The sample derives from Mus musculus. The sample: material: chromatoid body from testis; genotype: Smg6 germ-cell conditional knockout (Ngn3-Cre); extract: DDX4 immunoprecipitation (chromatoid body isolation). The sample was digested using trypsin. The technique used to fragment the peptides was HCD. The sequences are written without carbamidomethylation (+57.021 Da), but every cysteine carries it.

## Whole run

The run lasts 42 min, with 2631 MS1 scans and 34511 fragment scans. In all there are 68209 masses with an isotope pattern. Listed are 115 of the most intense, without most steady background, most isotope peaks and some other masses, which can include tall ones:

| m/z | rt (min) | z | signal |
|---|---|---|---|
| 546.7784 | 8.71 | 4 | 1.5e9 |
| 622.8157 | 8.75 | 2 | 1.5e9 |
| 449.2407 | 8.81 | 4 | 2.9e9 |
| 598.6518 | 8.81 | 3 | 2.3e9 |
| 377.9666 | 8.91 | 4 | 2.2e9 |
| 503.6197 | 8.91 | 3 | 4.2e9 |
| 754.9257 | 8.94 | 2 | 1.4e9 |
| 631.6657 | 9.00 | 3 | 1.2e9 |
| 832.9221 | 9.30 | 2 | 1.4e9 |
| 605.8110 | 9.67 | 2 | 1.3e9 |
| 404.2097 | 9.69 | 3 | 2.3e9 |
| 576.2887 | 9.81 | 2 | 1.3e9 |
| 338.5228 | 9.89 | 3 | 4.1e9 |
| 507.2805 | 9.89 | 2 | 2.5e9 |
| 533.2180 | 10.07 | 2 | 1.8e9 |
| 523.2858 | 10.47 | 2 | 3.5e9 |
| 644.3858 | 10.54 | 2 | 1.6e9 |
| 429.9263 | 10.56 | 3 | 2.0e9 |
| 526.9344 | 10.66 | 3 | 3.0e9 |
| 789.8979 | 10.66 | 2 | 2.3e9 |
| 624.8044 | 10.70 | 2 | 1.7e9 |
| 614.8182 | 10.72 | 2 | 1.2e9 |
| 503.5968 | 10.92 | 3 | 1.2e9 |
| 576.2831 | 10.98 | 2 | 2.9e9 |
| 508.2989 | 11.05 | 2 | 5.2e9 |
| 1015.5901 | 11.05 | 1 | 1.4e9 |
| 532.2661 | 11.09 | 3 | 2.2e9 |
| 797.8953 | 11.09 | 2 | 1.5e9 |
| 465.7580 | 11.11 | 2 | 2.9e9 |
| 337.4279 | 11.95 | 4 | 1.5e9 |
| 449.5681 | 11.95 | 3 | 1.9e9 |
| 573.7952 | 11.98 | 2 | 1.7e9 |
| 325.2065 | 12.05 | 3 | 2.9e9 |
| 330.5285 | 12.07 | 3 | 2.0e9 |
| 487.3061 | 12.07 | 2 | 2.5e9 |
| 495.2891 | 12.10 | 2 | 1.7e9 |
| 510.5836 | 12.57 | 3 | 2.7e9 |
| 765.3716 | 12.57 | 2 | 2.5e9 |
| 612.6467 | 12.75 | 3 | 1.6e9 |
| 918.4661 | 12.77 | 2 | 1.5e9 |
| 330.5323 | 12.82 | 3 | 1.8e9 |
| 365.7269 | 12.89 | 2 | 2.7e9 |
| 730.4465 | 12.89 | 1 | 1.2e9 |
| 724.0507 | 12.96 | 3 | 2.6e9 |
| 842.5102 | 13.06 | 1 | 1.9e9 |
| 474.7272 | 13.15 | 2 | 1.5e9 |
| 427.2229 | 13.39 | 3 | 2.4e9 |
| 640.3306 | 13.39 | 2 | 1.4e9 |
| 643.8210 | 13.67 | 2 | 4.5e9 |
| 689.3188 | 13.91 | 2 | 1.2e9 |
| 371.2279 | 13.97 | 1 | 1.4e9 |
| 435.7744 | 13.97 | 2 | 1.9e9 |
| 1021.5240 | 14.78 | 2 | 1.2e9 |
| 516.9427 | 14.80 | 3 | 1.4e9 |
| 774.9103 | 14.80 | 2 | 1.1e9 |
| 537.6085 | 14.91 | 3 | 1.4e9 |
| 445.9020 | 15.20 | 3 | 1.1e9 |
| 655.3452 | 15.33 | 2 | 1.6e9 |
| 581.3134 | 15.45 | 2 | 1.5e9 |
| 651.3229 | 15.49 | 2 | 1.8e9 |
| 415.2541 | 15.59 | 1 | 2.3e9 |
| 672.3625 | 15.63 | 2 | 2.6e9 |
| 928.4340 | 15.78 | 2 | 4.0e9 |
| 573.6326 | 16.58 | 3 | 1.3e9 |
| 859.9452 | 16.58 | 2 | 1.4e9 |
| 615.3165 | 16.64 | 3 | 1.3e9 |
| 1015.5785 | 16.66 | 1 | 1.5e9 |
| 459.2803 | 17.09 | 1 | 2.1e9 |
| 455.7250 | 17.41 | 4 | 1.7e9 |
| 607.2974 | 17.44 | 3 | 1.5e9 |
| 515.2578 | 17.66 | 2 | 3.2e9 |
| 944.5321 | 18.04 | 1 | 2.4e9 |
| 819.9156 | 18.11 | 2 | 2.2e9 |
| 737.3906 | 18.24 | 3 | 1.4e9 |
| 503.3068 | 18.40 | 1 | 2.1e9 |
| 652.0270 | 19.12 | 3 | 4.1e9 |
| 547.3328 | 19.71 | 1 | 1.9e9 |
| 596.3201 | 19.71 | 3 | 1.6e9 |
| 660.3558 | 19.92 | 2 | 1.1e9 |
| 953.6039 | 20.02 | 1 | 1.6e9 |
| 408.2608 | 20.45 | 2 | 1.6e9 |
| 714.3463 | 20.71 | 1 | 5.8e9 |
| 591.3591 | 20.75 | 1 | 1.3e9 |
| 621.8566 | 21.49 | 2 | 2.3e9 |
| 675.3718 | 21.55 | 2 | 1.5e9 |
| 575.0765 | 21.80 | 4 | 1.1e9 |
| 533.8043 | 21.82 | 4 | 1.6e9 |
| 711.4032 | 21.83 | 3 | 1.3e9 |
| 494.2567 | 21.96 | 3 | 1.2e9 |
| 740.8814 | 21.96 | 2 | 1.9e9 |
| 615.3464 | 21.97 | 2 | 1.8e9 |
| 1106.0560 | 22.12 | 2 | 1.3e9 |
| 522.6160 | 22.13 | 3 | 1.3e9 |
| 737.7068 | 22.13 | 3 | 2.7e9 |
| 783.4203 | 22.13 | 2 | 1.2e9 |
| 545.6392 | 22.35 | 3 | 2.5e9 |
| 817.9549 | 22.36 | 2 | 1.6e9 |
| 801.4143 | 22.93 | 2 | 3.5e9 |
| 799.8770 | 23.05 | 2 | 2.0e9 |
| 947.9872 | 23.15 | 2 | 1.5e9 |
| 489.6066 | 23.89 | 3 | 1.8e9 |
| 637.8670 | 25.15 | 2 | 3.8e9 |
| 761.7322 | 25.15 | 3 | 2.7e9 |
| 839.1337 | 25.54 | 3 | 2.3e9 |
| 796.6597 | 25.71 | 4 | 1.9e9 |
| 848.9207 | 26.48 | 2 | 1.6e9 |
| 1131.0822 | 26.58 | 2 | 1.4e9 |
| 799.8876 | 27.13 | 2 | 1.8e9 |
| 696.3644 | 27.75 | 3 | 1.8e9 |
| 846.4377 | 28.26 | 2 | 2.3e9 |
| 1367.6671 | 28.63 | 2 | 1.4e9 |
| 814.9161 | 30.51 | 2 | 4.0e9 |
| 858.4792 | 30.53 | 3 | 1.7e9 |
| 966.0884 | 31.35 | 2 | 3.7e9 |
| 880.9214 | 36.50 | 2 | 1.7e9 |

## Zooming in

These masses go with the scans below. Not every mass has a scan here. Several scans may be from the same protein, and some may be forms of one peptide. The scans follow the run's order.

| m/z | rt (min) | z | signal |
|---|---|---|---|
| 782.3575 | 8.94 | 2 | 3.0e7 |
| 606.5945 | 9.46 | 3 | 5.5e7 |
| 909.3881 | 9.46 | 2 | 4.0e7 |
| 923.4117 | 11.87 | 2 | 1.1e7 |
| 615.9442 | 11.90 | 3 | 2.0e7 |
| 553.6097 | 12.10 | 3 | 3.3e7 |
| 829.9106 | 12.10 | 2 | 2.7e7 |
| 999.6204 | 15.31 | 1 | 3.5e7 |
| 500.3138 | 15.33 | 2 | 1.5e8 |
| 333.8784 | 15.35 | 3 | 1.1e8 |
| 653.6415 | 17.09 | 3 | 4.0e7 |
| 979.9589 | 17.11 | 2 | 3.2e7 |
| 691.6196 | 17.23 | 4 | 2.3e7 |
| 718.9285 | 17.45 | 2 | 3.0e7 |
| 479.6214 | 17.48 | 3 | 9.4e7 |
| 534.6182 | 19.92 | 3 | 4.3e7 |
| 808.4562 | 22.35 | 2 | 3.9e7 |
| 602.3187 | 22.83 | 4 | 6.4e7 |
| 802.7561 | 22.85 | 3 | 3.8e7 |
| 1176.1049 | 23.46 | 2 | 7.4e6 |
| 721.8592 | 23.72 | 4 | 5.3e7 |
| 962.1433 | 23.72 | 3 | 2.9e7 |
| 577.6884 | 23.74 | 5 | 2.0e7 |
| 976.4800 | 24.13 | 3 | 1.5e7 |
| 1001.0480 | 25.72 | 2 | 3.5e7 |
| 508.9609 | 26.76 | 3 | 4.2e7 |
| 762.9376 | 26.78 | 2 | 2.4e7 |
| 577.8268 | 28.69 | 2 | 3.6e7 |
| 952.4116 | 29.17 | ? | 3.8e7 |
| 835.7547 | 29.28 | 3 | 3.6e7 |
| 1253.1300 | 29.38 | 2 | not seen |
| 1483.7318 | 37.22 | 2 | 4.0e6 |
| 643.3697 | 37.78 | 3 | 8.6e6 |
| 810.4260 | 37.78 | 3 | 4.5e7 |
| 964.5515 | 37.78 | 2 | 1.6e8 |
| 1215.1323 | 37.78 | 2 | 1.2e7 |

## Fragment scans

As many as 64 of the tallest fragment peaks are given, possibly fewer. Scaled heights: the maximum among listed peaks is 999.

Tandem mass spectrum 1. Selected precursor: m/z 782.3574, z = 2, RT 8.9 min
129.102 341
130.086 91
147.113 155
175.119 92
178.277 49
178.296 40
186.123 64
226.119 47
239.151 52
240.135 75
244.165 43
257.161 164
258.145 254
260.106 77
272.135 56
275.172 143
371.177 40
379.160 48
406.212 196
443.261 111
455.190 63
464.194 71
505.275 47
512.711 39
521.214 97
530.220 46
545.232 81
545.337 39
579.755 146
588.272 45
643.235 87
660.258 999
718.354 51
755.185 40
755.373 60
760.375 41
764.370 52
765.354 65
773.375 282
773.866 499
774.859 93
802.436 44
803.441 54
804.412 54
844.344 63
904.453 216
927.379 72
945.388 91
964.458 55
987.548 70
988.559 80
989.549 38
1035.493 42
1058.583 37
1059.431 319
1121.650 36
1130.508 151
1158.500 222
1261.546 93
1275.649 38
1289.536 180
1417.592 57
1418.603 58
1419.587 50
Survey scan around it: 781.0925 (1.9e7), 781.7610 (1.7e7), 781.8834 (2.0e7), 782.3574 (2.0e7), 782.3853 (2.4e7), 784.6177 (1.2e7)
Peak annotations: 660.258 -> b6, 129.102 -> y1-18, 1059.431 -> b10, 258.145 -> y2-17, 1158.500 -> b11, 904.453 -> y8, 406.212 -> y3, 1289.536 -> b12, 257.161 -> y2-18, 147.113 -> y1, 1130.508 -> y10-18, 579.755 -> b11^2+, 275.172 -> y2, 521.214 -> b10-18^2+, 1261.546 -> a12, 130.086 -> y1-17, 945.388 -> b9, 643.235 -> b6-17, 545.232 -> b5, 260.106 -> int MQ, 927.379 -> b9-18, 464.194 -> b9-18^2+, 844.344 -> b8, 1418.603 -> b13 isotope, 1417.592 -> b13, 272.135 -> b2, 379.160 -> b7^2+, 505.275 -> y4, 530.220 -> b10^2+
Candidates:
1. RDGSEDPSTNVMQK, 99%
From: Nonsense-mediated mRNA decay factor SMG9 (Smg9, Q9DB90)

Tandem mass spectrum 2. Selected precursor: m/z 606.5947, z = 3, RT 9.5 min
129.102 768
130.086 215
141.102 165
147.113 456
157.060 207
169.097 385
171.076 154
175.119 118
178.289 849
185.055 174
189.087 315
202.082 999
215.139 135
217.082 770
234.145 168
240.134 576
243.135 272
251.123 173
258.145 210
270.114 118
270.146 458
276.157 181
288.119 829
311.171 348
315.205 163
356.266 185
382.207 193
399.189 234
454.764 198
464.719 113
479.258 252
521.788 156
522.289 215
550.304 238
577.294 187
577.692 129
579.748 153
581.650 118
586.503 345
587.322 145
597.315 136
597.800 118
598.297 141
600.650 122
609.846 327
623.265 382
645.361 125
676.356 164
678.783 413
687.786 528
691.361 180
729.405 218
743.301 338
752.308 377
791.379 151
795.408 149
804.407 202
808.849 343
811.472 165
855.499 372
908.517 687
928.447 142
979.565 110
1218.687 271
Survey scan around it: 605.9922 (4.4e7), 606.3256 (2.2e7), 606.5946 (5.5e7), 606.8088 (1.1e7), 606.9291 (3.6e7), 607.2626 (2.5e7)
Peak annotations: 202.082 -> b2, 288.119 -> int GTE, 129.102 -> y1-18, 687.786 -> y12^2+, 147.113 -> y1, 678.783 -> y12-18^2+, 623.265 -> y11^2+, 752.308 -> y13^2+, 808.849 -> y14^2+, 743.301 -> y13-18^2+, 130.086 -> y1-17, 258.145 -> y2-18, 276.157 -> y2, 185.055 -> b2-17, 676.356 -> y6, 579.748 -> y10^2+, 791.379 -> y7, 464.719 -> y8^2+
Candidates:
1. SNLEESDDHDGTEIEK, 99%
From: Serine/threonine-protein kinase 31 (Stk31, Q99MW1)

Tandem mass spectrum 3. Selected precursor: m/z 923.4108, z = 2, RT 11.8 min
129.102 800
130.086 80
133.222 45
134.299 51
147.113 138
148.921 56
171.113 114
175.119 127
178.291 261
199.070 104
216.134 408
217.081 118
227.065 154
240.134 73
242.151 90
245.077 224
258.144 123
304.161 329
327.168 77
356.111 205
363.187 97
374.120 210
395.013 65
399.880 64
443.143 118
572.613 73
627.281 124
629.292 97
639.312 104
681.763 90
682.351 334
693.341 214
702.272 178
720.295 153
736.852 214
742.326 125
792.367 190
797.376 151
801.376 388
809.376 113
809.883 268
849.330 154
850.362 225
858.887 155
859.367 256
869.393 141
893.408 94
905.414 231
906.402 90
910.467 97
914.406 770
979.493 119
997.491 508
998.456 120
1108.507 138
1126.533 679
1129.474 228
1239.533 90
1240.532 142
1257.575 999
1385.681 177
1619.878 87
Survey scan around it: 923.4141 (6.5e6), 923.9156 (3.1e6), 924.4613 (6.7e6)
Peak annotations: 1257.575 -> y10, 129.102 -> y1-18, 914.406 -> parent-18^2+, 1126.533 -> y9, 997.491 -> y8, 216.134 -> int SK, 801.376 -> y13^2+, 682.351 -> y5, 850.362 -> b14^2+, 245.077 -> b2, 693.341 -> y11^2+, 736.852 -> y12^2+, 374.120 -> b3, 356.111 -> b3-18, 792.367 -> y13-18^2+, 702.272 -> b6-18, 1385.681 -> y11, 858.887 -> y14^2+, 849.330 -> b7, 227.065 -> b2-18, 720.295 -> b6, 797.376 -> y6, 1240.532 -> y10-17, 147.113 -> y1, 742.326 -> b12^2+, 258.144 -> y2-18, 979.493 -> y8-18, 217.081 -> a2, 443.143 -> b4-18, 363.187 -> y3, 629.292 -> y10^2+, 910.467 -> y7, 130.086 -> y1-17
Candidates:
1. EDESKMESLDRYSEK, 99%
From: Serine/threonine-protein kinase 31 (Stk31, Q99MW1)

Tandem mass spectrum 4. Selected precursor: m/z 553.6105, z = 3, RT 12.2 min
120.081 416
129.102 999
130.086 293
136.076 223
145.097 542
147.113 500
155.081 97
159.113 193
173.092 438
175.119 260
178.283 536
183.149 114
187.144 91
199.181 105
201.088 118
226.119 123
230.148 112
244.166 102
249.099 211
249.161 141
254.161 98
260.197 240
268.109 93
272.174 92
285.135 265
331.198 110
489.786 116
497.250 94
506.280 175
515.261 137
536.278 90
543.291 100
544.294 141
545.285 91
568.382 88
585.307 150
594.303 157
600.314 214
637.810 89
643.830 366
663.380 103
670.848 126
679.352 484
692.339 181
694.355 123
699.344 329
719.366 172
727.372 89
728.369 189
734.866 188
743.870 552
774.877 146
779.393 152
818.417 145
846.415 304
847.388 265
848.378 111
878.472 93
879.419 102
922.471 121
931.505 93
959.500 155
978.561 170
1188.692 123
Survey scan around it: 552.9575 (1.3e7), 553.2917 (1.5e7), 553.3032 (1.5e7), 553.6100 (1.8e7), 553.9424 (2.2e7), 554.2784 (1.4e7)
Peak annotations: 743.870 -> y13^2+, 145.097 -> a2, 679.352 -> y12^2+, 173.092 -> b2, 643.830 -> y11^2+, 175.119 -> y1, 136.076 -> immonium Y, 600.314 -> y10^2+, 734.866 -> y13-18^2+, 779.393 -> y14^2+, 585.307 -> y5-17, 515.261 -> y8^2+, 254.161 -> y2-18, 155.081 -> b2-18, 272.174 -> y2
Candidates:
1. TAEASGLYTYSSRPR, 99%
From: Radial spoke head protein 3 homolog A (Rsph3a, Q3UFY4) (or a close relative)

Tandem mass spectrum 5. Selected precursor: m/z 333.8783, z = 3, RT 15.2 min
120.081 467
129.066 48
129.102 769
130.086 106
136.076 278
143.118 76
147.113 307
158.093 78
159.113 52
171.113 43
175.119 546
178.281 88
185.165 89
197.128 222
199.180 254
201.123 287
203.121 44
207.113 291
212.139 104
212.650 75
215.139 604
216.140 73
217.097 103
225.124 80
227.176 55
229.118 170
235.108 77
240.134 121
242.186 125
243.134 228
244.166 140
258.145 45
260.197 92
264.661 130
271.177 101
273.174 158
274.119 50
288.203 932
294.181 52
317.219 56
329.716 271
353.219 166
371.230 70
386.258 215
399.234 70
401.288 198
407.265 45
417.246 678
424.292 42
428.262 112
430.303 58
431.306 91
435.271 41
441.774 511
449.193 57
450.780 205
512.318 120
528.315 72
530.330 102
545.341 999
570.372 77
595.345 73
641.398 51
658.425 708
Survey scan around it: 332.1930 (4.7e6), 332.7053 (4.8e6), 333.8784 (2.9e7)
Peak annotations: 545.341 -> y4, 288.203 -> y2, 658.425 -> y5, 417.246 -> y3, 215.139 -> int EL-28, 175.119 -> y1, 441.774 -> y7-18^2+, 201.123 -> a2, 329.716 -> y5^2+, 199.180 -> int LL-28, 243.134 -> int EL, 386.258 -> y6^2+, 450.780 -> y7^2+, 229.118 -> b2, 353.219 -> int LKE-18, 273.174 -> y4^2+, 264.661 -> y4-17^2+, 242.186 -> int LK, 240.134 -> int KE-18, 271.177 -> y2-17, 225.124 -> int EL-18, 158.093 -> y1-17, 528.315 -> y4-17, 399.234 -> y3-18, 371.230 -> int LKE, 227.176 -> int LL, 641.398 -> y5-17, 258.145 -> int KE
Candidates:
1. VELLKEIR, 99%
From: Serine/threonine-protein kinase 31 (Stk31, Q99MW1)

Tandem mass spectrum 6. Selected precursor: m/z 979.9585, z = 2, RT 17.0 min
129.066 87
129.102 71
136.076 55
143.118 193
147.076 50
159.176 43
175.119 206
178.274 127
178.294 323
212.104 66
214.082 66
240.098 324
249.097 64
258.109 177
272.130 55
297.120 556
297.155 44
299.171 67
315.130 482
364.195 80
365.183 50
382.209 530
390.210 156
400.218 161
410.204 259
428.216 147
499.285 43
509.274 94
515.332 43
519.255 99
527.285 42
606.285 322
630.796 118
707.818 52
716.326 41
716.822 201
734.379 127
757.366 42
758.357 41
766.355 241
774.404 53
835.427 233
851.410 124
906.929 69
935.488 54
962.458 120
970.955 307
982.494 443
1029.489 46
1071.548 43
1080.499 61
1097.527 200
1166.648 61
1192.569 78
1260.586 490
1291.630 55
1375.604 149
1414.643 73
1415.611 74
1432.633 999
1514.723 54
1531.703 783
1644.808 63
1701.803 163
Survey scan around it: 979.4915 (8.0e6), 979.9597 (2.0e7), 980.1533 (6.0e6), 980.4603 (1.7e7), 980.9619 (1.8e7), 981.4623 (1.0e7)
Peak annotations: 1432.633 -> y12, 1531.703 -> y13, 297.120 -> b3-18, 1260.586 -> y10, 315.130 -> b3, 982.494 -> y8, 240.098 -> b2-18, 606.285 -> y5, 970.955 -> parent-18^2+, 410.204 -> b4-18, 766.355 -> y13^2+, 835.427 -> y7, 175.119 -> y1, 716.822 -> y12^2+, 1097.527 -> y9, 258.109 -> b2, 1701.803 -> y15, 400.218 -> a4, 390.210 -> y3, 1375.604 -> y11, 428.216 -> b4, 734.379 -> y6, 851.410 -> y15^2+, 630.796 -> y10^2+, 519.255 -> y4, 509.274 -> b5-18, 1415.611 -> y12-17, 906.929 -> y16-17^2+, 299.171 -> int QGI, 1080.499 -> y9-17, 136.076 -> immonium Y, 707.818 -> y12-18^2+, 499.285 -> a5, 527.285 -> b5
Candidates:
1. EQGIVGDYDFTKSESQR, 99%
From: Serine/threonine-protein kinase 31 (Stk31, Q99MW1)

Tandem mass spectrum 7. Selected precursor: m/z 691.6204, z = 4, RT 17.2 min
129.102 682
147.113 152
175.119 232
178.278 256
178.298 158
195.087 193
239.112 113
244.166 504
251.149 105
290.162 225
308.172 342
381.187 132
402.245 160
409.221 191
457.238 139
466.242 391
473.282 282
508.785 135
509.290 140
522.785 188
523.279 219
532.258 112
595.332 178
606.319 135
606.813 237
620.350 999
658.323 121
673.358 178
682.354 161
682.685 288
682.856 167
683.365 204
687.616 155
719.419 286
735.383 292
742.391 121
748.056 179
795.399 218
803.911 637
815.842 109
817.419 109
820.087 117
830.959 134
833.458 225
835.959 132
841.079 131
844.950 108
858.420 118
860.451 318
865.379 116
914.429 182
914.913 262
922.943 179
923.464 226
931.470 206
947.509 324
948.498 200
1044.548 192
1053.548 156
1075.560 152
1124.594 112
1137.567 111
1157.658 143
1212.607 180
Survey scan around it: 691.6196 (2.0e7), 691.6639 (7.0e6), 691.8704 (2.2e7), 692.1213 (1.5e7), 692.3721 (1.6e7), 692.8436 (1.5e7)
Peak annotations: 620.350 -> y5, 803.911 -> y14^2+, 466.242 -> b9^2+, 308.172 -> b3, 947.509 -> y8, 860.451 -> y15^2+, 735.383 -> y13^2+, 682.685 -> b19^3+ isotope, 719.419 -> y6, 473.282 -> y4, 606.813 -> y10^2+, 175.119 -> y1, 833.458 -> y7, 290.162 -> b3-18, 795.399 -> y14-17^2+, 931.470 -> b9, 195.087 -> int HG, 1044.548 -> b10, 409.221 -> b4, 522.785 -> b10^2+, 1212.607 -> y10, 748.056 -> y20^3+, 673.358 -> y18^3+, 682.354 -> b19^3+, 402.245 -> y3, 1075.560 -> y9, 1157.658 -> b11, 457.238 -> b9-18^2+, 606.319 -> b17^3+, 835.959 -> b16-18^2+, 239.112 -> int HT, 1137.567 -> b21-17^2+, 817.419 -> b8, 844.950 -> b16^2+, 251.149 -> int LH
Candidates:
1. GLHTLHSANIIHGSLHQNNVFALNR, 99%
From: Serine/threonine-protein kinase 31 (Stk31, Q99MW1)

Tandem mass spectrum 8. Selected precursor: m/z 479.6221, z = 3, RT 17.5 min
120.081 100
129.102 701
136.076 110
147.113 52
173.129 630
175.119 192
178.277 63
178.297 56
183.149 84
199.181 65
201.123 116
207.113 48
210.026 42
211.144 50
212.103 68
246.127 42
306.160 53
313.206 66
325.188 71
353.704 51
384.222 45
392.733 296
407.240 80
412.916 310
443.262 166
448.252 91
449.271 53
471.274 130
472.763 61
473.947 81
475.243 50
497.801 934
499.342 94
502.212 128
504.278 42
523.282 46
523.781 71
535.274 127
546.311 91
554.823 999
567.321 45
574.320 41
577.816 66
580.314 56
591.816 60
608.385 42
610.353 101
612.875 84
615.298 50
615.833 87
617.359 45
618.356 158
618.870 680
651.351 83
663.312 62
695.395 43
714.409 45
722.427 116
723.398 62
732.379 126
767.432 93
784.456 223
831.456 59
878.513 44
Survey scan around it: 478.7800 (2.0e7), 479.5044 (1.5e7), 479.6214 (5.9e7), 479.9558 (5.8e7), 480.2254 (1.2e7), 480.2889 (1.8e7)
Peak annotations: 554.823 -> y9^2+, 497.801 -> y8^2+, 618.870 -> y10^2+, 173.129 -> a2, 412.916 -> y10^3+, 392.733 -> y6^2+, 784.456 -> y6, 175.119 -> y1, 443.262 -> b4, 201.123 -> b2, 610.353 -> y10-17^2+, 767.432 -> y6-17, 546.311 -> y9-17^2+, 183.149 -> int PI-28, 473.947 -> parent-17^3+, 325.188 -> int NPI, 212.103 -> int NP, 449.271 -> y7^2+, 211.144 -> int PI, 523.282 -> b5-17, 384.222 -> y6-17^2+, 574.320 -> y4
Candidates:
1. SLKNPIPLWGRR, 99%
From: Serine/threonine-protein kinase 31 (Stk31, Q99MW1)

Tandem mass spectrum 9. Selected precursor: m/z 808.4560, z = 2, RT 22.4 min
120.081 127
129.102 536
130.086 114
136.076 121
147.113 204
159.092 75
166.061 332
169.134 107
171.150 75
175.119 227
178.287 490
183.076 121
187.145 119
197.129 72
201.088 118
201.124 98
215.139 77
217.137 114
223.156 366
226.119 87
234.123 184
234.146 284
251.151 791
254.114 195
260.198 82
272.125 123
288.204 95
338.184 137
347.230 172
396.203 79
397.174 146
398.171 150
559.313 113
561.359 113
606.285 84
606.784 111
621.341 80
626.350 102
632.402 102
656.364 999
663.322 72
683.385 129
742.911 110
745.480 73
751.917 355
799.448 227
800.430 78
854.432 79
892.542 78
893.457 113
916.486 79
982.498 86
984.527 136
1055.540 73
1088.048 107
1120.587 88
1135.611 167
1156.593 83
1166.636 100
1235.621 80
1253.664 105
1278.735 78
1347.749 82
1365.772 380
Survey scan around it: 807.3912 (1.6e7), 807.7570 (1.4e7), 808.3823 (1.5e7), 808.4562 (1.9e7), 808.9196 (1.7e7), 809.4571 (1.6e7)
Peak annotations: 251.151 -> b2, 129.102 -> y1-18, 1365.772 -> y12, 223.156 -> a2, 751.917 -> y13^2+, 234.146 -> y2, 799.448 -> parent-18^2+, 147.113 -> y1, 347.230 -> y3, 338.184 -> b3, 984.527 -> b8, 683.385 -> y12^2+, 120.081 -> immonium F, 187.145 -> int TL-28, 130.086 -> y1-17, 561.359 -> y5, 742.911 -> y13-18^2+, 626.350 -> b11-18^2+, 632.402 -> y6, 201.124 -> int LS, 1156.593 -> b10, 1347.749 -> y12-18, 1278.735 -> y11, 892.542 -> y8, 215.139 -> int TL, 1055.540 -> b9, 745.480 -> y7, 197.129 -> int TL-18
Candidates:
1. IHSEEKFIATLLSK, 99%
From: Serine/threonine-protein kinase 31 (Stk31, Q99MW1)

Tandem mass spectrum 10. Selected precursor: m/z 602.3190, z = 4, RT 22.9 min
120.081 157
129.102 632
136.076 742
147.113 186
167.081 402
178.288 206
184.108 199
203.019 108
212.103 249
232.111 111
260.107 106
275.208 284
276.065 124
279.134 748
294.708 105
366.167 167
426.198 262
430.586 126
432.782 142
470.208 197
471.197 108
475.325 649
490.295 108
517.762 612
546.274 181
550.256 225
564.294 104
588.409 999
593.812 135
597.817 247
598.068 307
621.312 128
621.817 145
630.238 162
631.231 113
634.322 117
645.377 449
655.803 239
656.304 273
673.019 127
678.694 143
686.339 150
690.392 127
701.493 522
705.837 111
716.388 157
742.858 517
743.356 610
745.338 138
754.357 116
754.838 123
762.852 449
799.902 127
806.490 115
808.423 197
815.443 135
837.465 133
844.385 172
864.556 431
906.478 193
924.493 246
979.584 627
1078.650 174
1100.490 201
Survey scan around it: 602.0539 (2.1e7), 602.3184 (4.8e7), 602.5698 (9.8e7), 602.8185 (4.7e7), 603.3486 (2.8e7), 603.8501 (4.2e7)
Peak annotations: 588.409 -> y5, 136.076 -> immonium Y, 475.325 -> y4, 129.102 -> y1-18, 979.584 -> y8, 701.493 -> y6, 645.377 -> y11^2+, 762.852 -> b13-18^2+, 864.556 -> y7, 598.068 -> parent-17^4+, 275.208 -> y2, 656.304 -> b11-18^2+ isotope, 426.198 -> int PNVD, 212.103 -> int NP, 597.817 -> parent-18^4+, 655.803 -> b11-18^2+, 550.256 -> b9-18^2+, 1100.490 -> b9-17, 184.108 -> int NP-28, 470.208 -> b4-18, 147.113 -> y1, 1078.650 -> y9, 844.385 -> b14-18^2+, 630.238 -> b5-18, 716.388 -> y18^3+, 678.694 -> y17^3+, 432.782 -> y7^2+, 430.586 -> y11^3+, 276.065 -> int DC, 232.111 -> a2, 490.295 -> y8^2+, 260.107 -> b2, 294.708 -> y5^2+
Candidates:
1. QMIDCLNKNPNVDYLLSIKK, 99%
From: Serine/threonine-protein kinase 31 (Stk31, Q99MW1)

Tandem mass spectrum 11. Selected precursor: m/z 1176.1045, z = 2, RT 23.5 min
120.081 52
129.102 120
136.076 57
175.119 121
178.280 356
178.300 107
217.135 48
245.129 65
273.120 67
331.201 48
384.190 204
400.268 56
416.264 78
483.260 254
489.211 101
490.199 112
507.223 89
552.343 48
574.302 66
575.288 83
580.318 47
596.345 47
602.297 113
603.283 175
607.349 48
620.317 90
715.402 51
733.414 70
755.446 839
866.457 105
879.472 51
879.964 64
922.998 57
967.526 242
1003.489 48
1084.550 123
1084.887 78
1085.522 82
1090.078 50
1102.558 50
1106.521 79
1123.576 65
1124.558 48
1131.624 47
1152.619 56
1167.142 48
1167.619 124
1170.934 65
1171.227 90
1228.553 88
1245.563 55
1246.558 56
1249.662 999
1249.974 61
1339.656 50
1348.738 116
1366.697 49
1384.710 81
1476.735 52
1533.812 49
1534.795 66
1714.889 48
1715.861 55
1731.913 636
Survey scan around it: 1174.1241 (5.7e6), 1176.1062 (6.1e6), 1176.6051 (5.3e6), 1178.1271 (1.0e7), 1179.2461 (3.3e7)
Peak annotations: 1249.662 -> y11, 755.446 -> y6, 1731.913 -> y16, 483.260 -> int PTGQV, 967.526 -> y8, 384.190 -> int PTGQ, 603.283 -> b6-17, 1084.550 -> b11-18, 175.119 -> y1, 1348.738 -> y12, 602.297 -> b6-18, 490.199 -> b5-17, 866.457 -> y16^2+, 489.211 -> b5-18, 507.223 -> b5, 1085.522 -> b11-17, 416.264 -> y3, 273.120 -> b3, 245.129 -> a3, 136.076 -> immonium Y, 922.998 -> y17^2+, 1152.619 -> y10, 1102.558 -> b11, 1533.812 -> y14, 1366.697 -> b14-18, 1003.489 -> b10, 1714.889 -> y16-17
Candidates:
1. GNTYALPTGQVPGQPDPLELQR, 99%
From: Radial spoke head protein 3 homolog A (Rsph3a, Q3UFY4) (or a close relative)

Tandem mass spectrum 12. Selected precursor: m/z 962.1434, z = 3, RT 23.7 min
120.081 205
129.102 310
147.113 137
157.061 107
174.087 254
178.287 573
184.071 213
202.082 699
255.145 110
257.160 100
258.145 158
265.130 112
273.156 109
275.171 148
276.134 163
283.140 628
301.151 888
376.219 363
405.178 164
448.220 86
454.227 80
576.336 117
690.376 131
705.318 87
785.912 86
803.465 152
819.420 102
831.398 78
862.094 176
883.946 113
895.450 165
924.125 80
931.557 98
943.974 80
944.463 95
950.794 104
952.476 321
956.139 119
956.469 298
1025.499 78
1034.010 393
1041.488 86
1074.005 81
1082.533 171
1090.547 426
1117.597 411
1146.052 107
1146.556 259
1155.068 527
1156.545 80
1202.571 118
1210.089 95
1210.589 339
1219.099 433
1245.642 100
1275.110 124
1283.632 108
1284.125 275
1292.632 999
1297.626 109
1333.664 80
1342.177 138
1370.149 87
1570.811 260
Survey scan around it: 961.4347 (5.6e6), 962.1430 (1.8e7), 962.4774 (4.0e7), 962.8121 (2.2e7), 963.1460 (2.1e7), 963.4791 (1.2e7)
Peak annotations: 1292.632 -> y20^2+, 301.151 -> b3, 202.082 -> b2, 283.140 -> b3-18, 1219.099 -> y19^2+, 1090.547 -> y17^2+, 1034.010 -> y16^2+, 376.219 -> y3, 1210.589 -> y19-17^2+, 952.476 -> y15^2+, 129.102 -> y1-18, 956.469 -> parent-17^3+, 1284.125 -> y20-17^2+, 1146.556 -> y18-17^2+, 174.087 -> a2, 184.071 -> b2-18, 120.081 -> immonium F, 862.094 -> y20^3+, 405.178 -> int FQE, 276.134 -> int FQ, 258.145 -> y2-17, 803.465 -> y7, 275.171 -> y2, 1342.177 -> y21^2+, 147.113 -> y1, 690.376 -> y6, 956.139 -> parent-18^3+, 576.336 -> y5, 883.946 -> y14^2+, 273.156 -> a3, 1283.632 -> y20-18^2+, 1146.052 -> b18-18^2+, 819.420 -> y13^2+, 257.160 -> y2-18, 931.557 -> y8, 1210.089 -> y19-18^2+, 705.318 -> b6, 448.220 -> b4, 1041.488 -> b16^2+, 924.125 -> y22^3+, 943.974 -> y15-17^2+, 1333.664 -> y21-17^2+, 1025.499 -> y16-17^2+
Candidates:
1. NSVFQEIYHEREEYEKLNSLTQK, 99%
From: Serine/threonine-protein kinase 31 (Stk31, Q99MW1)

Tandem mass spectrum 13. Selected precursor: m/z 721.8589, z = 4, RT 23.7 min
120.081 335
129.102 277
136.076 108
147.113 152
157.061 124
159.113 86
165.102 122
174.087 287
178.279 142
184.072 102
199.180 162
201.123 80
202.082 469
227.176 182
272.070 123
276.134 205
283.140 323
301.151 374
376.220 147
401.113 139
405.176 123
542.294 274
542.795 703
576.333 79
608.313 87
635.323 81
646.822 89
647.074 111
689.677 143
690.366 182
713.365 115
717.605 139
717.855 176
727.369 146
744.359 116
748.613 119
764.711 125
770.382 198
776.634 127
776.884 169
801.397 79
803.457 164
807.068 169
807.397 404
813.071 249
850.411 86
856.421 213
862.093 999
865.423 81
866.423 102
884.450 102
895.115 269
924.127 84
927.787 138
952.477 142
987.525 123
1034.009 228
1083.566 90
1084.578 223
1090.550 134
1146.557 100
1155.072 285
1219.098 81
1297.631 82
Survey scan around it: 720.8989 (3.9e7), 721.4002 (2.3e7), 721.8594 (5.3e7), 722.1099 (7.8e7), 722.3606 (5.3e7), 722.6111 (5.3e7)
The same neutral mass as scan 12, in a different charge state and at about the same time. The peaks in common include that scan's y5, y7, y15^2+, y16^2+, y17^2+, y19^2+, y20^3+ and y22^3+.
Peak annotations: 862.093 -> y20^3+, 202.082 -> b2, 301.151 -> b3, 120.081 -> immonium F, 283.140 -> b3-18, 174.087 -> a2, 1155.072 -> y18^2+, 129.102 -> y1-18, 895.115 -> y21^3+, 813.071 -> y19^3+, 1034.009 -> y16^2+, 276.134 -> int FQ, 770.382 -> y18^3+, 717.855 -> parent-17^4+ isotope, 803.457 -> y7, 147.113 -> y1, 376.220 -> y3, 727.369 -> y17^3+, 689.677 -> y16^3+, 952.477 -> y15^2+, 717.605 -> parent-17^4+, 1090.550 -> y17^2+, 405.176 -> int FQE, 647.074 -> y20^4+ isotope, 136.076 -> immonium Y, 184.072 -> b2-18, 1146.557 -> y18-17^2+, 646.822 -> y20^4+, 924.127 -> y22^3+, 635.323 -> y15^3+, 1219.098 -> y19^2+, 201.123 -> int SL, 576.333 -> y5
Candidates:
1. NSVFQEIYHEREEYEKLNSLTQK, 99%
From: Serine/threonine-protein kinase 31 (Stk31, Q99MW1)

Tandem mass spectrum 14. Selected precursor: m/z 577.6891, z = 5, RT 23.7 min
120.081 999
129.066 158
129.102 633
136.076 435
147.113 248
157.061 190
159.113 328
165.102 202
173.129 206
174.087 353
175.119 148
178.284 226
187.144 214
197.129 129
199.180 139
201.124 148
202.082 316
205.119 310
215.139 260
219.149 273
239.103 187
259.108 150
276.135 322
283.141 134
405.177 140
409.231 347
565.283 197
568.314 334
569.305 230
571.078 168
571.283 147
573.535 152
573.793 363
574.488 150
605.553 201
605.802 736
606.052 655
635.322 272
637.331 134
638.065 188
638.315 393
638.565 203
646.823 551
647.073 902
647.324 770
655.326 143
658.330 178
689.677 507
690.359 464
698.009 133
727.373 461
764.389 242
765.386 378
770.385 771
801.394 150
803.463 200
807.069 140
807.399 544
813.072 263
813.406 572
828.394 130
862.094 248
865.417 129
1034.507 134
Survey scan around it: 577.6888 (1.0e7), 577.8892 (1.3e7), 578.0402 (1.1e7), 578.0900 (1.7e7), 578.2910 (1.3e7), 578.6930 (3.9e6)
The same neutral mass as scan 12, at another charge and at about the same time. Shared peaks include that scan's b2, y1, y7 and y20^3+.
Peak annotations: 120.081 -> immonium F, 770.385 -> y18^3+, 129.102 -> y1-18, 813.406 -> y19^3+ isotope, 689.677 -> y16^3+, 727.373 -> y17^3+, 136.076 -> immonium Y, 174.087 -> a2, 202.082 -> b2, 635.322 -> y15^3+, 813.072 -> y19^3+, 862.094 -> y20^3+, 147.113 -> y1, 803.463 -> y7, 405.177 -> int FQE, 283.141 -> b3-18
Candidates:
1. NSVFQEIYHEREEYEKLNSLTQK, 90%
From: Serine/threonine-protein kinase 31 (Stk31, Q99MW1)

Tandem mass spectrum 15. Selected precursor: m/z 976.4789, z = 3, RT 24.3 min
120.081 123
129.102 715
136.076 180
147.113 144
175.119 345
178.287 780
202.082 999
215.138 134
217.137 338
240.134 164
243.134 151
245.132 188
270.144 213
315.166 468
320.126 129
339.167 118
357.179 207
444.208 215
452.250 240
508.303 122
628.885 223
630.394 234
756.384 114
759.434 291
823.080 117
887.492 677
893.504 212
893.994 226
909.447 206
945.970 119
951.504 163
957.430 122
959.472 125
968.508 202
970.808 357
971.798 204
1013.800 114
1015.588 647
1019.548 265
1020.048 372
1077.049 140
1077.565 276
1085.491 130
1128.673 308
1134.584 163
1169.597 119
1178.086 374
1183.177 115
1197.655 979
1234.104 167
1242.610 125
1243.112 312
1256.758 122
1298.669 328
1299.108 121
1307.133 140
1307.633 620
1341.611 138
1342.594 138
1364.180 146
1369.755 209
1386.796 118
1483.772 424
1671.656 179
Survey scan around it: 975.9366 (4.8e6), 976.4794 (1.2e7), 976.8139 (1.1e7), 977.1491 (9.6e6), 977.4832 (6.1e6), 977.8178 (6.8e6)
Compared with scan 2, the neutral mass is about 1109.65 Da heavier. Recurring here: scan 2's b2. Shifted by that mass, divided by the ion's charge: scan 2's y1 to 1256.758 (y10 here), y8^2+ to 1019.548 (y17^2+ here), y10^2+ to 1134.584 (y19^2+ here), y11^2+ to 1178.086 (y20^2+ here), y12^2+ to 1242.610 (y21^2+ here).
Peak annotations: 202.082 -> b2, 887.492 -> y7, 1015.588 -> y8, 315.166 -> b3, 1178.086 -> y20^2+, 1020.048 -> y17^2+ isotope, 970.808 -> parent-17^3+, 175.119 -> y1, 1243.112 -> y21^2+ isotope, 1128.673 -> y9, 759.434 -> y6, 1019.548 -> y17^2+, 630.394 -> y5, 628.885 -> y10^2+, 444.208 -> b4, 893.504 -> y15^2+, 357.179 -> int NLE, 909.447 -> y23^3+, 1671.656 -> b15, 1234.104 -> y21-17^2+, 1134.584 -> y19^2+, 243.134 -> int LE, 1307.133 -> y22^2+, 215.138 -> int IT, 1242.610 -> y21^2+, 508.303 -> y8^2+, 1256.758 -> y10, 339.167 -> int NLE-18
Candidates:
1. SNLEESDDHDGTEIEKIKQEITQLR, 99%
From: Serine/threonine-protein kinase 31 (Stk31, Q99MW1)

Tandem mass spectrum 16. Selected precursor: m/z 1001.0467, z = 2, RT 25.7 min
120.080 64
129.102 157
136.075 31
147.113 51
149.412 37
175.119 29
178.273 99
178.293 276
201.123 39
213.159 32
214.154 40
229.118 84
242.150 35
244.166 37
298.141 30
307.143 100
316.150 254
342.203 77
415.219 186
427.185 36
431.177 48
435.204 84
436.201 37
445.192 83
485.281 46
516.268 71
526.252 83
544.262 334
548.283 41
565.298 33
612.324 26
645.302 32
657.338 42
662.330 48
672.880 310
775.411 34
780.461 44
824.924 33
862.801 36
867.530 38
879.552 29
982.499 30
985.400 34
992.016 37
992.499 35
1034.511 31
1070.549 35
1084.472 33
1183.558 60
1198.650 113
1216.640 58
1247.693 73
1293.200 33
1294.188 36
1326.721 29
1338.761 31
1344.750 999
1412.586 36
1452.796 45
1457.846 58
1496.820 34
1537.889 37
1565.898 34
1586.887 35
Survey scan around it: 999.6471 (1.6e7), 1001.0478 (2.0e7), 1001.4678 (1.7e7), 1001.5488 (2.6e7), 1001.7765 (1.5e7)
Peak annotations: 1344.750 -> y12, 544.262 -> b5, 672.880 -> y12^2+, 316.150 -> b3, 415.219 -> b4, 129.102 -> y1-18, 229.118 -> int DI, 526.252 -> b5-18, 342.203 -> int IVE, 1247.693 -> y11, 516.268 -> a5, 120.080 -> immonium F, 1457.846 -> y13, 147.113 -> y1, 780.461 -> y7, 214.154 -> int LQ-28, 201.123 -> int SI, 1586.887 -> y14, 242.150 -> int LQ, 565.298 -> int PPELQ, 213.159 -> int IV, 298.141 -> b3-18
Candidates:
1. SDIVEIPPELQFSSIAKK, 90%
From: Serine/threonine-protein kinase 31 (Stk31, Q99MW1)

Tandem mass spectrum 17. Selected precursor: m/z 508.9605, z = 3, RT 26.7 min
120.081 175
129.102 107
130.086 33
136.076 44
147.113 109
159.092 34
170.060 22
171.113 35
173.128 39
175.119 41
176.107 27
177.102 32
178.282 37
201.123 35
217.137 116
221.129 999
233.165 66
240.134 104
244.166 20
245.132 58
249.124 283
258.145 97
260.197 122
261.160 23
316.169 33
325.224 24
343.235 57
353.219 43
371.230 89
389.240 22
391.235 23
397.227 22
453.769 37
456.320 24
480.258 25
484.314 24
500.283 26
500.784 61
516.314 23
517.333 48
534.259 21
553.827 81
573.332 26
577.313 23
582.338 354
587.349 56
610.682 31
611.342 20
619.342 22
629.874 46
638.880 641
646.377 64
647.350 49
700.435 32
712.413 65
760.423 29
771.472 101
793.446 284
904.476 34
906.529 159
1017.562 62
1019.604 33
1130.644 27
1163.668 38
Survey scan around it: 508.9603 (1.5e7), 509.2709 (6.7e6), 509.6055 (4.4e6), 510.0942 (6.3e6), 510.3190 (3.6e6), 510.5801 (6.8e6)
Peak annotations: 221.129 -> a2, 638.880 -> y11^2+, 582.338 -> y10^2+, 793.446 -> y6, 249.124 -> b2, 120.081 -> immonium F, 906.529 -> y7, 260.197 -> y2, 147.113 -> y1, 129.102 -> y1-18, 240.134 -> int EK-18, 258.145 -> int EK, 371.230 -> y3-18, 553.827 -> y9^2+, 233.165 -> int FL-28, 712.413 -> y12^2+, 646.377 -> y5, 517.333 -> y4, 629.874 -> y11-18^2+, 173.128 -> int SL-28, 1163.668 -> y10, 453.769 -> y7^2+, 171.113 -> int LG, 201.123 -> int SL, 130.086 -> y1-17, 573.332 -> y10-18^2+, 261.160 -> int FL, 619.342 -> b6, 389.240 -> y3, 397.227 -> y6^2+, 534.259 -> int FEKE
Candidates:
1. TFLGSLIFEKEIK, 99%
From: Serine/threonine-protein kinase 31 (Stk31, Q99MW1)

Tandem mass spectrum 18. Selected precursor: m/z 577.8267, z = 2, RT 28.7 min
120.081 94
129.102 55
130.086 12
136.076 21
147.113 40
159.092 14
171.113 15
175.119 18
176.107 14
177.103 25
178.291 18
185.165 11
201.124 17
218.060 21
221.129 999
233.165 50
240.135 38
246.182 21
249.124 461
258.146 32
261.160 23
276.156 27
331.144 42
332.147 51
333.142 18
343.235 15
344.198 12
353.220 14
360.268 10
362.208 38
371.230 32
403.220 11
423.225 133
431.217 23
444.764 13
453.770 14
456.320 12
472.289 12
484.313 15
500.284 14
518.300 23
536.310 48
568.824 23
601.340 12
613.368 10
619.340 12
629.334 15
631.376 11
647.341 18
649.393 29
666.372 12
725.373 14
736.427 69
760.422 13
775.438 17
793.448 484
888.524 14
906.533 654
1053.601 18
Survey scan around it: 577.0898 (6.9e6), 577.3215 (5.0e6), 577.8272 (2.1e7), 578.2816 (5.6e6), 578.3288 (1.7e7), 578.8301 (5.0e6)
Against scan 17, the neutral mass is about 370.22 Da lighter. Recurring here: that scan's b2 and y1. Shifted by that mass, divided by the ion's charge: scan 17's y5 to 276.156 (y2 here), y6 to 423.225 (y3 here), y7 to 536.310 (y4 here), y10 to 793.448 (y7 here), y11^2+ to 453.770 (y8^2+ here).
Peak annotations: 221.129 -> a2, 906.533 -> y8, 793.448 -> y7, 249.124 -> b2, 423.225 -> y3, 120.081 -> immonium F, 736.427 -> y6, 129.102 -> y1-18, 233.165 -> int FL-28, 536.310 -> y4, 147.113 -> y1, 362.208 -> b3, 371.230 -> int LGSL, 258.146 -> y2-18, 649.393 -> y5, 276.156 -> y2, 261.160 -> int FL, 518.300 -> y4-18, 568.824 -> parent-18^2+, 1053.601 -> y9, 775.438 -> y7-18, 201.124 -> int SL, 171.113 -> int LG, 888.524 -> y8-18, 453.770 -> y8^2+, 444.764 -> y8-18^2+, 344.198 -> b3-18, 130.086 -> y1-17, 601.340 -> b6-18
Candidates:
1. TFLGSLIFEK, 99%
From: Serine/threonine-protein kinase 31 (Stk31, Q99MW1)

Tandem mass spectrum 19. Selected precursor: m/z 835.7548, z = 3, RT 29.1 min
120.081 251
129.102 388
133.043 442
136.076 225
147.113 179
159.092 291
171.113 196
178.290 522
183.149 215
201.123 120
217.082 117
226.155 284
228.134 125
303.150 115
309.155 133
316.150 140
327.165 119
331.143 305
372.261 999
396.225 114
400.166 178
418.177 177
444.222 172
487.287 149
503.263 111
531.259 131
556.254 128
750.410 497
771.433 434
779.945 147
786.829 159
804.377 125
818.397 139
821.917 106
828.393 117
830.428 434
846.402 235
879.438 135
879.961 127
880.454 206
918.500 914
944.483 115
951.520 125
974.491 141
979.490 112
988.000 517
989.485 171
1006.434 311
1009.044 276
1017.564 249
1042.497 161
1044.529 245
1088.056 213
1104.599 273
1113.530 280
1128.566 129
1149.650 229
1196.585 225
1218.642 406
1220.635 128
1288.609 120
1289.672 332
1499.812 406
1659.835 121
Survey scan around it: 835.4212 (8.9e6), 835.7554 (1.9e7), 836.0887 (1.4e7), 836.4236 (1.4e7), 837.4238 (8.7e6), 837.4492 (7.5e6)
Peak annotations: 372.261 -> y3, 918.500 -> y8, 988.000 -> y18^2+, 750.410 -> y14^2+, 133.043 -> immonium C(cam), 830.428 -> y15^2+, 771.433 -> y7, 1218.642 -> y11, 1499.812 -> y14, 129.102 -> y1-18, 1289.672 -> y12, 1006.434 -> b9, 331.143 -> b3, 226.155 -> int PK, 1104.599 -> y10, 120.081 -> immonium F, 1017.564 -> y9, 1044.529 -> y19^2+, 846.402 -> b8, 1196.585 -> y22^2+, 1088.056 -> y20^2+, 171.113 -> b2, 147.113 -> y1, 400.166 -> b4-18, 418.177 -> b4, 487.287 -> y4, 316.150 -> int SEV, 531.259 -> b5, 879.961 -> y16^2+, 228.134 -> int NL, 1659.835 -> y15, 201.123 -> int SL, 217.082 -> int SE, 828.393 -> b8-18, 303.150 -> a3, 944.483 -> y17^2+, 396.225 -> int PLAN, 979.490 -> y18-17^2+, 503.263 -> a5, 821.917 -> y15-17^2+
Candidates:
1. IGCSLSEVCPLANSVFGNLDPKK, 99%
From: Serine/threonine-protein kinase 31 (Stk31, Q99MW1)

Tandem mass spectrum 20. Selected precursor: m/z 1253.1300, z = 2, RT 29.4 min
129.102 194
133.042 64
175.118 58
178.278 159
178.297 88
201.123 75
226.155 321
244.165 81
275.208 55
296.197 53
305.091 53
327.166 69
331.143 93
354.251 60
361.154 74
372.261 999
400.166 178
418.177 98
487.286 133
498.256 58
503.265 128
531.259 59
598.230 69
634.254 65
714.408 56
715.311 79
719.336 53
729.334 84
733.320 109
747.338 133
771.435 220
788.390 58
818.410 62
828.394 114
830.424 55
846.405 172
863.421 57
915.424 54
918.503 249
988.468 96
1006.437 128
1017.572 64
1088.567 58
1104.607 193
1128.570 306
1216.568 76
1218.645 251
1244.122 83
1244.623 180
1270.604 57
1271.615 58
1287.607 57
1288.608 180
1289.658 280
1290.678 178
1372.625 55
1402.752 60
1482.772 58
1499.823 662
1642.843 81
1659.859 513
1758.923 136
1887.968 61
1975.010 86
Same neutral mass as scan 19, at another charge and at about the same time. Shared peaks include scan 19's y7, y8, y9, y10, y11, y14, y15 and y15^2+.
Peak annotations: 372.261 -> y3, 1499.823 -> y14, 1659.859 -> y15, 226.155 -> int PK, 1218.645 -> y11, 918.503 -> y8, 771.435 -> y7, 129.102 -> y1-18, 1104.607 -> y10, 1244.623 -> parent-17^2+, 400.166 -> b4-18, 846.405 -> b8, 1758.923 -> y16, 487.286 -> y4, 747.338 -> b7, 503.265 -> a5, 1006.437 -> b9, 828.394 -> b8-18, 418.177 -> b4, 331.143 -> b3, 1975.010 -> y18, 729.334 -> b7-18, 1244.122 -> parent-18^2+, 1642.843 -> y15-17, 1216.568 -> b11, 201.123 -> int SL, 361.154 -> int CSL, 1017.572 -> y9, 133.042 -> immonium C(cam), 818.410 -> a8, 1887.968 -> y17, 354.251 -> y3-18, 1402.752 -> y13, 531.259 -> b5, 1287.607 -> b12, 714.408 -> y6, 275.208 -> y2, 830.424 -> y15^2+, 305.091 -> int GCS, 719.336 -> a7
Candidates:
1. IGCSLSEVCPLANSVFGNLDPKK, 99%
From: Serine/threonine-protein kinase 31 (Stk31, Q99MW1)

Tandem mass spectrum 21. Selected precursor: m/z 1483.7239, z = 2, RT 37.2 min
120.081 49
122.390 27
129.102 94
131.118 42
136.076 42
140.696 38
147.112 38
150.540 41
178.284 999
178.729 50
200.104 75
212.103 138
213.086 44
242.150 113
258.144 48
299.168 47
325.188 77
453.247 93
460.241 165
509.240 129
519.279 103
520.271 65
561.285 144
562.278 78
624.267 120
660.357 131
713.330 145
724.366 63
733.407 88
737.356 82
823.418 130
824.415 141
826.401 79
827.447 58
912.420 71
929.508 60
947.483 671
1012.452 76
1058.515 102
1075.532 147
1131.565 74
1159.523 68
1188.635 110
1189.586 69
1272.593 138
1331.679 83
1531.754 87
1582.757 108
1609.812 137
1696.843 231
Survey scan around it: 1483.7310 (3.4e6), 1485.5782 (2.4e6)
Peak annotations: 947.483 -> y8, 1075.532 -> y9, 509.240 -> y4, 624.267 -> y5, 1188.635 -> y10, 1058.515 -> y9-17, 129.102 -> y1-18, 737.356 -> y6, 827.447 -> b7, 120.081 -> immonium F, 147.112 -> y1
Candidates:
1. LLEETQLDMSEFDNLLQPIIDTCTK, 90%
From: Calcium homeostasis endoplasmic reticulum protein (Cherp, Q8CGZ0)

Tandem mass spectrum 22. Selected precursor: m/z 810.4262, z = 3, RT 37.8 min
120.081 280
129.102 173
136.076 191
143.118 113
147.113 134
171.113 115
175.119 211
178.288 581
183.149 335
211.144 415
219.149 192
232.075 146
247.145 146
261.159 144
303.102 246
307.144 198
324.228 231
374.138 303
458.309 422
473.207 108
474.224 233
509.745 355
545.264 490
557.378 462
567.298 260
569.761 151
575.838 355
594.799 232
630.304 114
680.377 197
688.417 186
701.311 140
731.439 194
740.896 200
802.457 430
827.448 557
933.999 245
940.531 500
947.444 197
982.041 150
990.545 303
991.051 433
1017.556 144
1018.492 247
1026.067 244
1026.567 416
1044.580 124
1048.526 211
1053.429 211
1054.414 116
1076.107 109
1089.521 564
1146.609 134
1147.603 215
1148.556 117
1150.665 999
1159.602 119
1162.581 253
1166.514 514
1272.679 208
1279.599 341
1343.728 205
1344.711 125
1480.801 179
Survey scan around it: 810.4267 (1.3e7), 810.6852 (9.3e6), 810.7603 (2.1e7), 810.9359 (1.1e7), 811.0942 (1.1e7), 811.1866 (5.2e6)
Peak annotations: 1150.665 -> y9, 827.448 -> y6, 1166.514 -> b11, 940.531 -> y7, 575.838 -> y9^2+, 1279.599 -> b12, 120.081 -> immonium F, 567.298 -> y4, 324.228 -> int LLP, 1053.429 -> b10, 307.144 -> y2, 680.377 -> y5, 136.076 -> immonium Y, 129.102 -> y1-18, 232.075 -> b2, 147.113 -> y1
Candidates:
1. ACGYAKEESGLLPLIFLFLCK, 99%
From: Serine/threonine-protein kinase 31 (Stk31, Q99MW1)

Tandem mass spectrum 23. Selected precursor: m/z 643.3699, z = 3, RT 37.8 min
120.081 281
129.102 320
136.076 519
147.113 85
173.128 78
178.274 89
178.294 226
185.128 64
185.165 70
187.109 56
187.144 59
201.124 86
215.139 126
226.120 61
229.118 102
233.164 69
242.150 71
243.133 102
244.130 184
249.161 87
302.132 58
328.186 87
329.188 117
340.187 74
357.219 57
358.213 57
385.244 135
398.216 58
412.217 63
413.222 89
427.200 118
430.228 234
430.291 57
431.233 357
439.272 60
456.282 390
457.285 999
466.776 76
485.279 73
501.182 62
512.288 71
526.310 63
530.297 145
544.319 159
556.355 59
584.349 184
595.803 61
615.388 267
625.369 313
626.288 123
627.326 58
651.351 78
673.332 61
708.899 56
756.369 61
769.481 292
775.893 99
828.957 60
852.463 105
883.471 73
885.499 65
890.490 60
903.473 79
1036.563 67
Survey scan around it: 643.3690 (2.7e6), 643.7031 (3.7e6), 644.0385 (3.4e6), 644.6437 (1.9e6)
Peak annotations: 136.076 -> immonium Y, 129.102 -> y1-18, 769.481 -> y7, 120.081 -> immonium F, 385.244 -> y7^2+, 147.113 -> y1, 466.776 -> y8^2+, 883.471 -> b7, 673.332 -> b5, 187.144 -> y3^2+
Candidates:
1. WFPELPLLYPEIGLLK, 90%
From: Serine/threonine-protein kinase 31 (Stk31, Q99MW1)

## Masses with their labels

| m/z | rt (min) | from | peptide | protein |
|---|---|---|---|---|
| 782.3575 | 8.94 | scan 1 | RDGSEDPSTNVMQK | Smg9 |
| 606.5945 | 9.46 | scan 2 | SNLEESDDHDGTEIEK | Stk31 |
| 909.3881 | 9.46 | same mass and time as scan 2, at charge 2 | SNLEESDDHDGTEIEK | Stk31 |
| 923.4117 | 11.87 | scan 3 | EDESKMESLDRYSEK | Stk31 |
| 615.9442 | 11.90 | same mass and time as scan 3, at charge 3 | EDESKMESLDRYSEK | Stk31 |
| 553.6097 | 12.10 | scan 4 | TAEASGLYTYSSRPR | Rsph3a (or a close relative) |
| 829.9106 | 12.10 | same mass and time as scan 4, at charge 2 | TAEASGLYTYSSRPR | Rsph3a (or a close relative) |
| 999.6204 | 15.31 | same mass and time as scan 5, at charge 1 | VELLKEIR | Stk31 |
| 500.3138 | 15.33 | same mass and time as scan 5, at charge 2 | VELLKEIR | Stk31 |
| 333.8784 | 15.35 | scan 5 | VELLKEIR | Stk31 |
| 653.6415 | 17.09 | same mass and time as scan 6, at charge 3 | EQGIVGDYDFTKSESQR | Stk31 |
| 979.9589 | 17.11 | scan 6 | EQGIVGDYDFTKSESQR | Stk31 |
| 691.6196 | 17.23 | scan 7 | GLHTLHSANIIHGSLHQNNVFALNR | Stk31 |
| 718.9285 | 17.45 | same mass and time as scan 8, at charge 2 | SLKNPIPLWGRR | Stk31 |
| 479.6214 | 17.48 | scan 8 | SLKNPIPLWGRR | Stk31 |
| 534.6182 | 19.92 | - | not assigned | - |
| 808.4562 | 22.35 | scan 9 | IHSEEKFIATLLSK | Stk31 |
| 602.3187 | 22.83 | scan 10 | QMIDCLNKNPNVDYLLSIKK | Stk31 |
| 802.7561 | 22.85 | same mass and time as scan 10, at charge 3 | QMIDCLNKNPNVDYLLSIKK | Stk31 |
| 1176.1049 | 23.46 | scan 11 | GNTYALPTGQVPGQPDPLELQR | Rsph3a (or a close relative) |
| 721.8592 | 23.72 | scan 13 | NSVFQEIYHEREEYEKLNSLTQK | Stk31 |
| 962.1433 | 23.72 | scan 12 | NSVFQEIYHEREEYEKLNSLTQK | Stk31 |
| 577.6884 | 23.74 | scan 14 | NSVFQEIYHEREEYEKLNSLTQK | Stk31 |
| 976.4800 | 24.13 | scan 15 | SNLEESDDHDGTEIEKIKQEITQLR | Stk31 |
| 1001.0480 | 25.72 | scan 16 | SDIVEIPPELQFSSIAKK | Stk31 |
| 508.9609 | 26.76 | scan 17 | TFLGSLIFEKEIK | Stk31 |
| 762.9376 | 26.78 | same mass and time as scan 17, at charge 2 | TFLGSLIFEKEIK | Stk31 |
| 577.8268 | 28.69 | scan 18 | TFLGSLIFEK | Stk31 |
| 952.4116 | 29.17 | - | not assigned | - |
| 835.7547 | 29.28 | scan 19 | IGCSLSEVCPLANSVFGNLDPKK | Stk31 |
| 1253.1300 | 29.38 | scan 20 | IGCSLSEVCPLANSVFGNLDPKK | Stk31 |
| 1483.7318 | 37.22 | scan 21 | LLEETQLDMSEFDNLLQPIIDTCTK | Cherp |
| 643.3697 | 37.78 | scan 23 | WFPELPLLYPEIGLLK | Stk31 |
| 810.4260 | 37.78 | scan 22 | ACGYAKEESGLLPLIFLFLCK | Stk31 |
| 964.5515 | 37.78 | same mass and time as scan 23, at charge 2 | WFPELPLLYPEIGLLK | Stk31 |
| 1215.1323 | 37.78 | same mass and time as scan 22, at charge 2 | ACGYAKEESGLLPLIFLFLCK | Stk31 |

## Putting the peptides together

- Scans 2, 3, 5, 6, 7, 8, 9, 10, 12, 13, 14, 15, 16, 17, 18, 19, 20, 22 and 23: 16 peptides of Serine/threonine-protein kinase 31 (Stk31, Q99MW1). These scans cover residues 61-83, 125-142, 164-176, 235-246, 371-378, 593-606, 616-635, 652-715, 781-801, 842-883 and 996-1010 of its 1018 residues.
- Scans 4 and 11: 2 peptides of Radial spoke head protein 3 homolog A (Rsph3a, Q3UFY4). These scans cover residues 135-149 and 184-205 of its 516 residues. Each could also come from a close relative.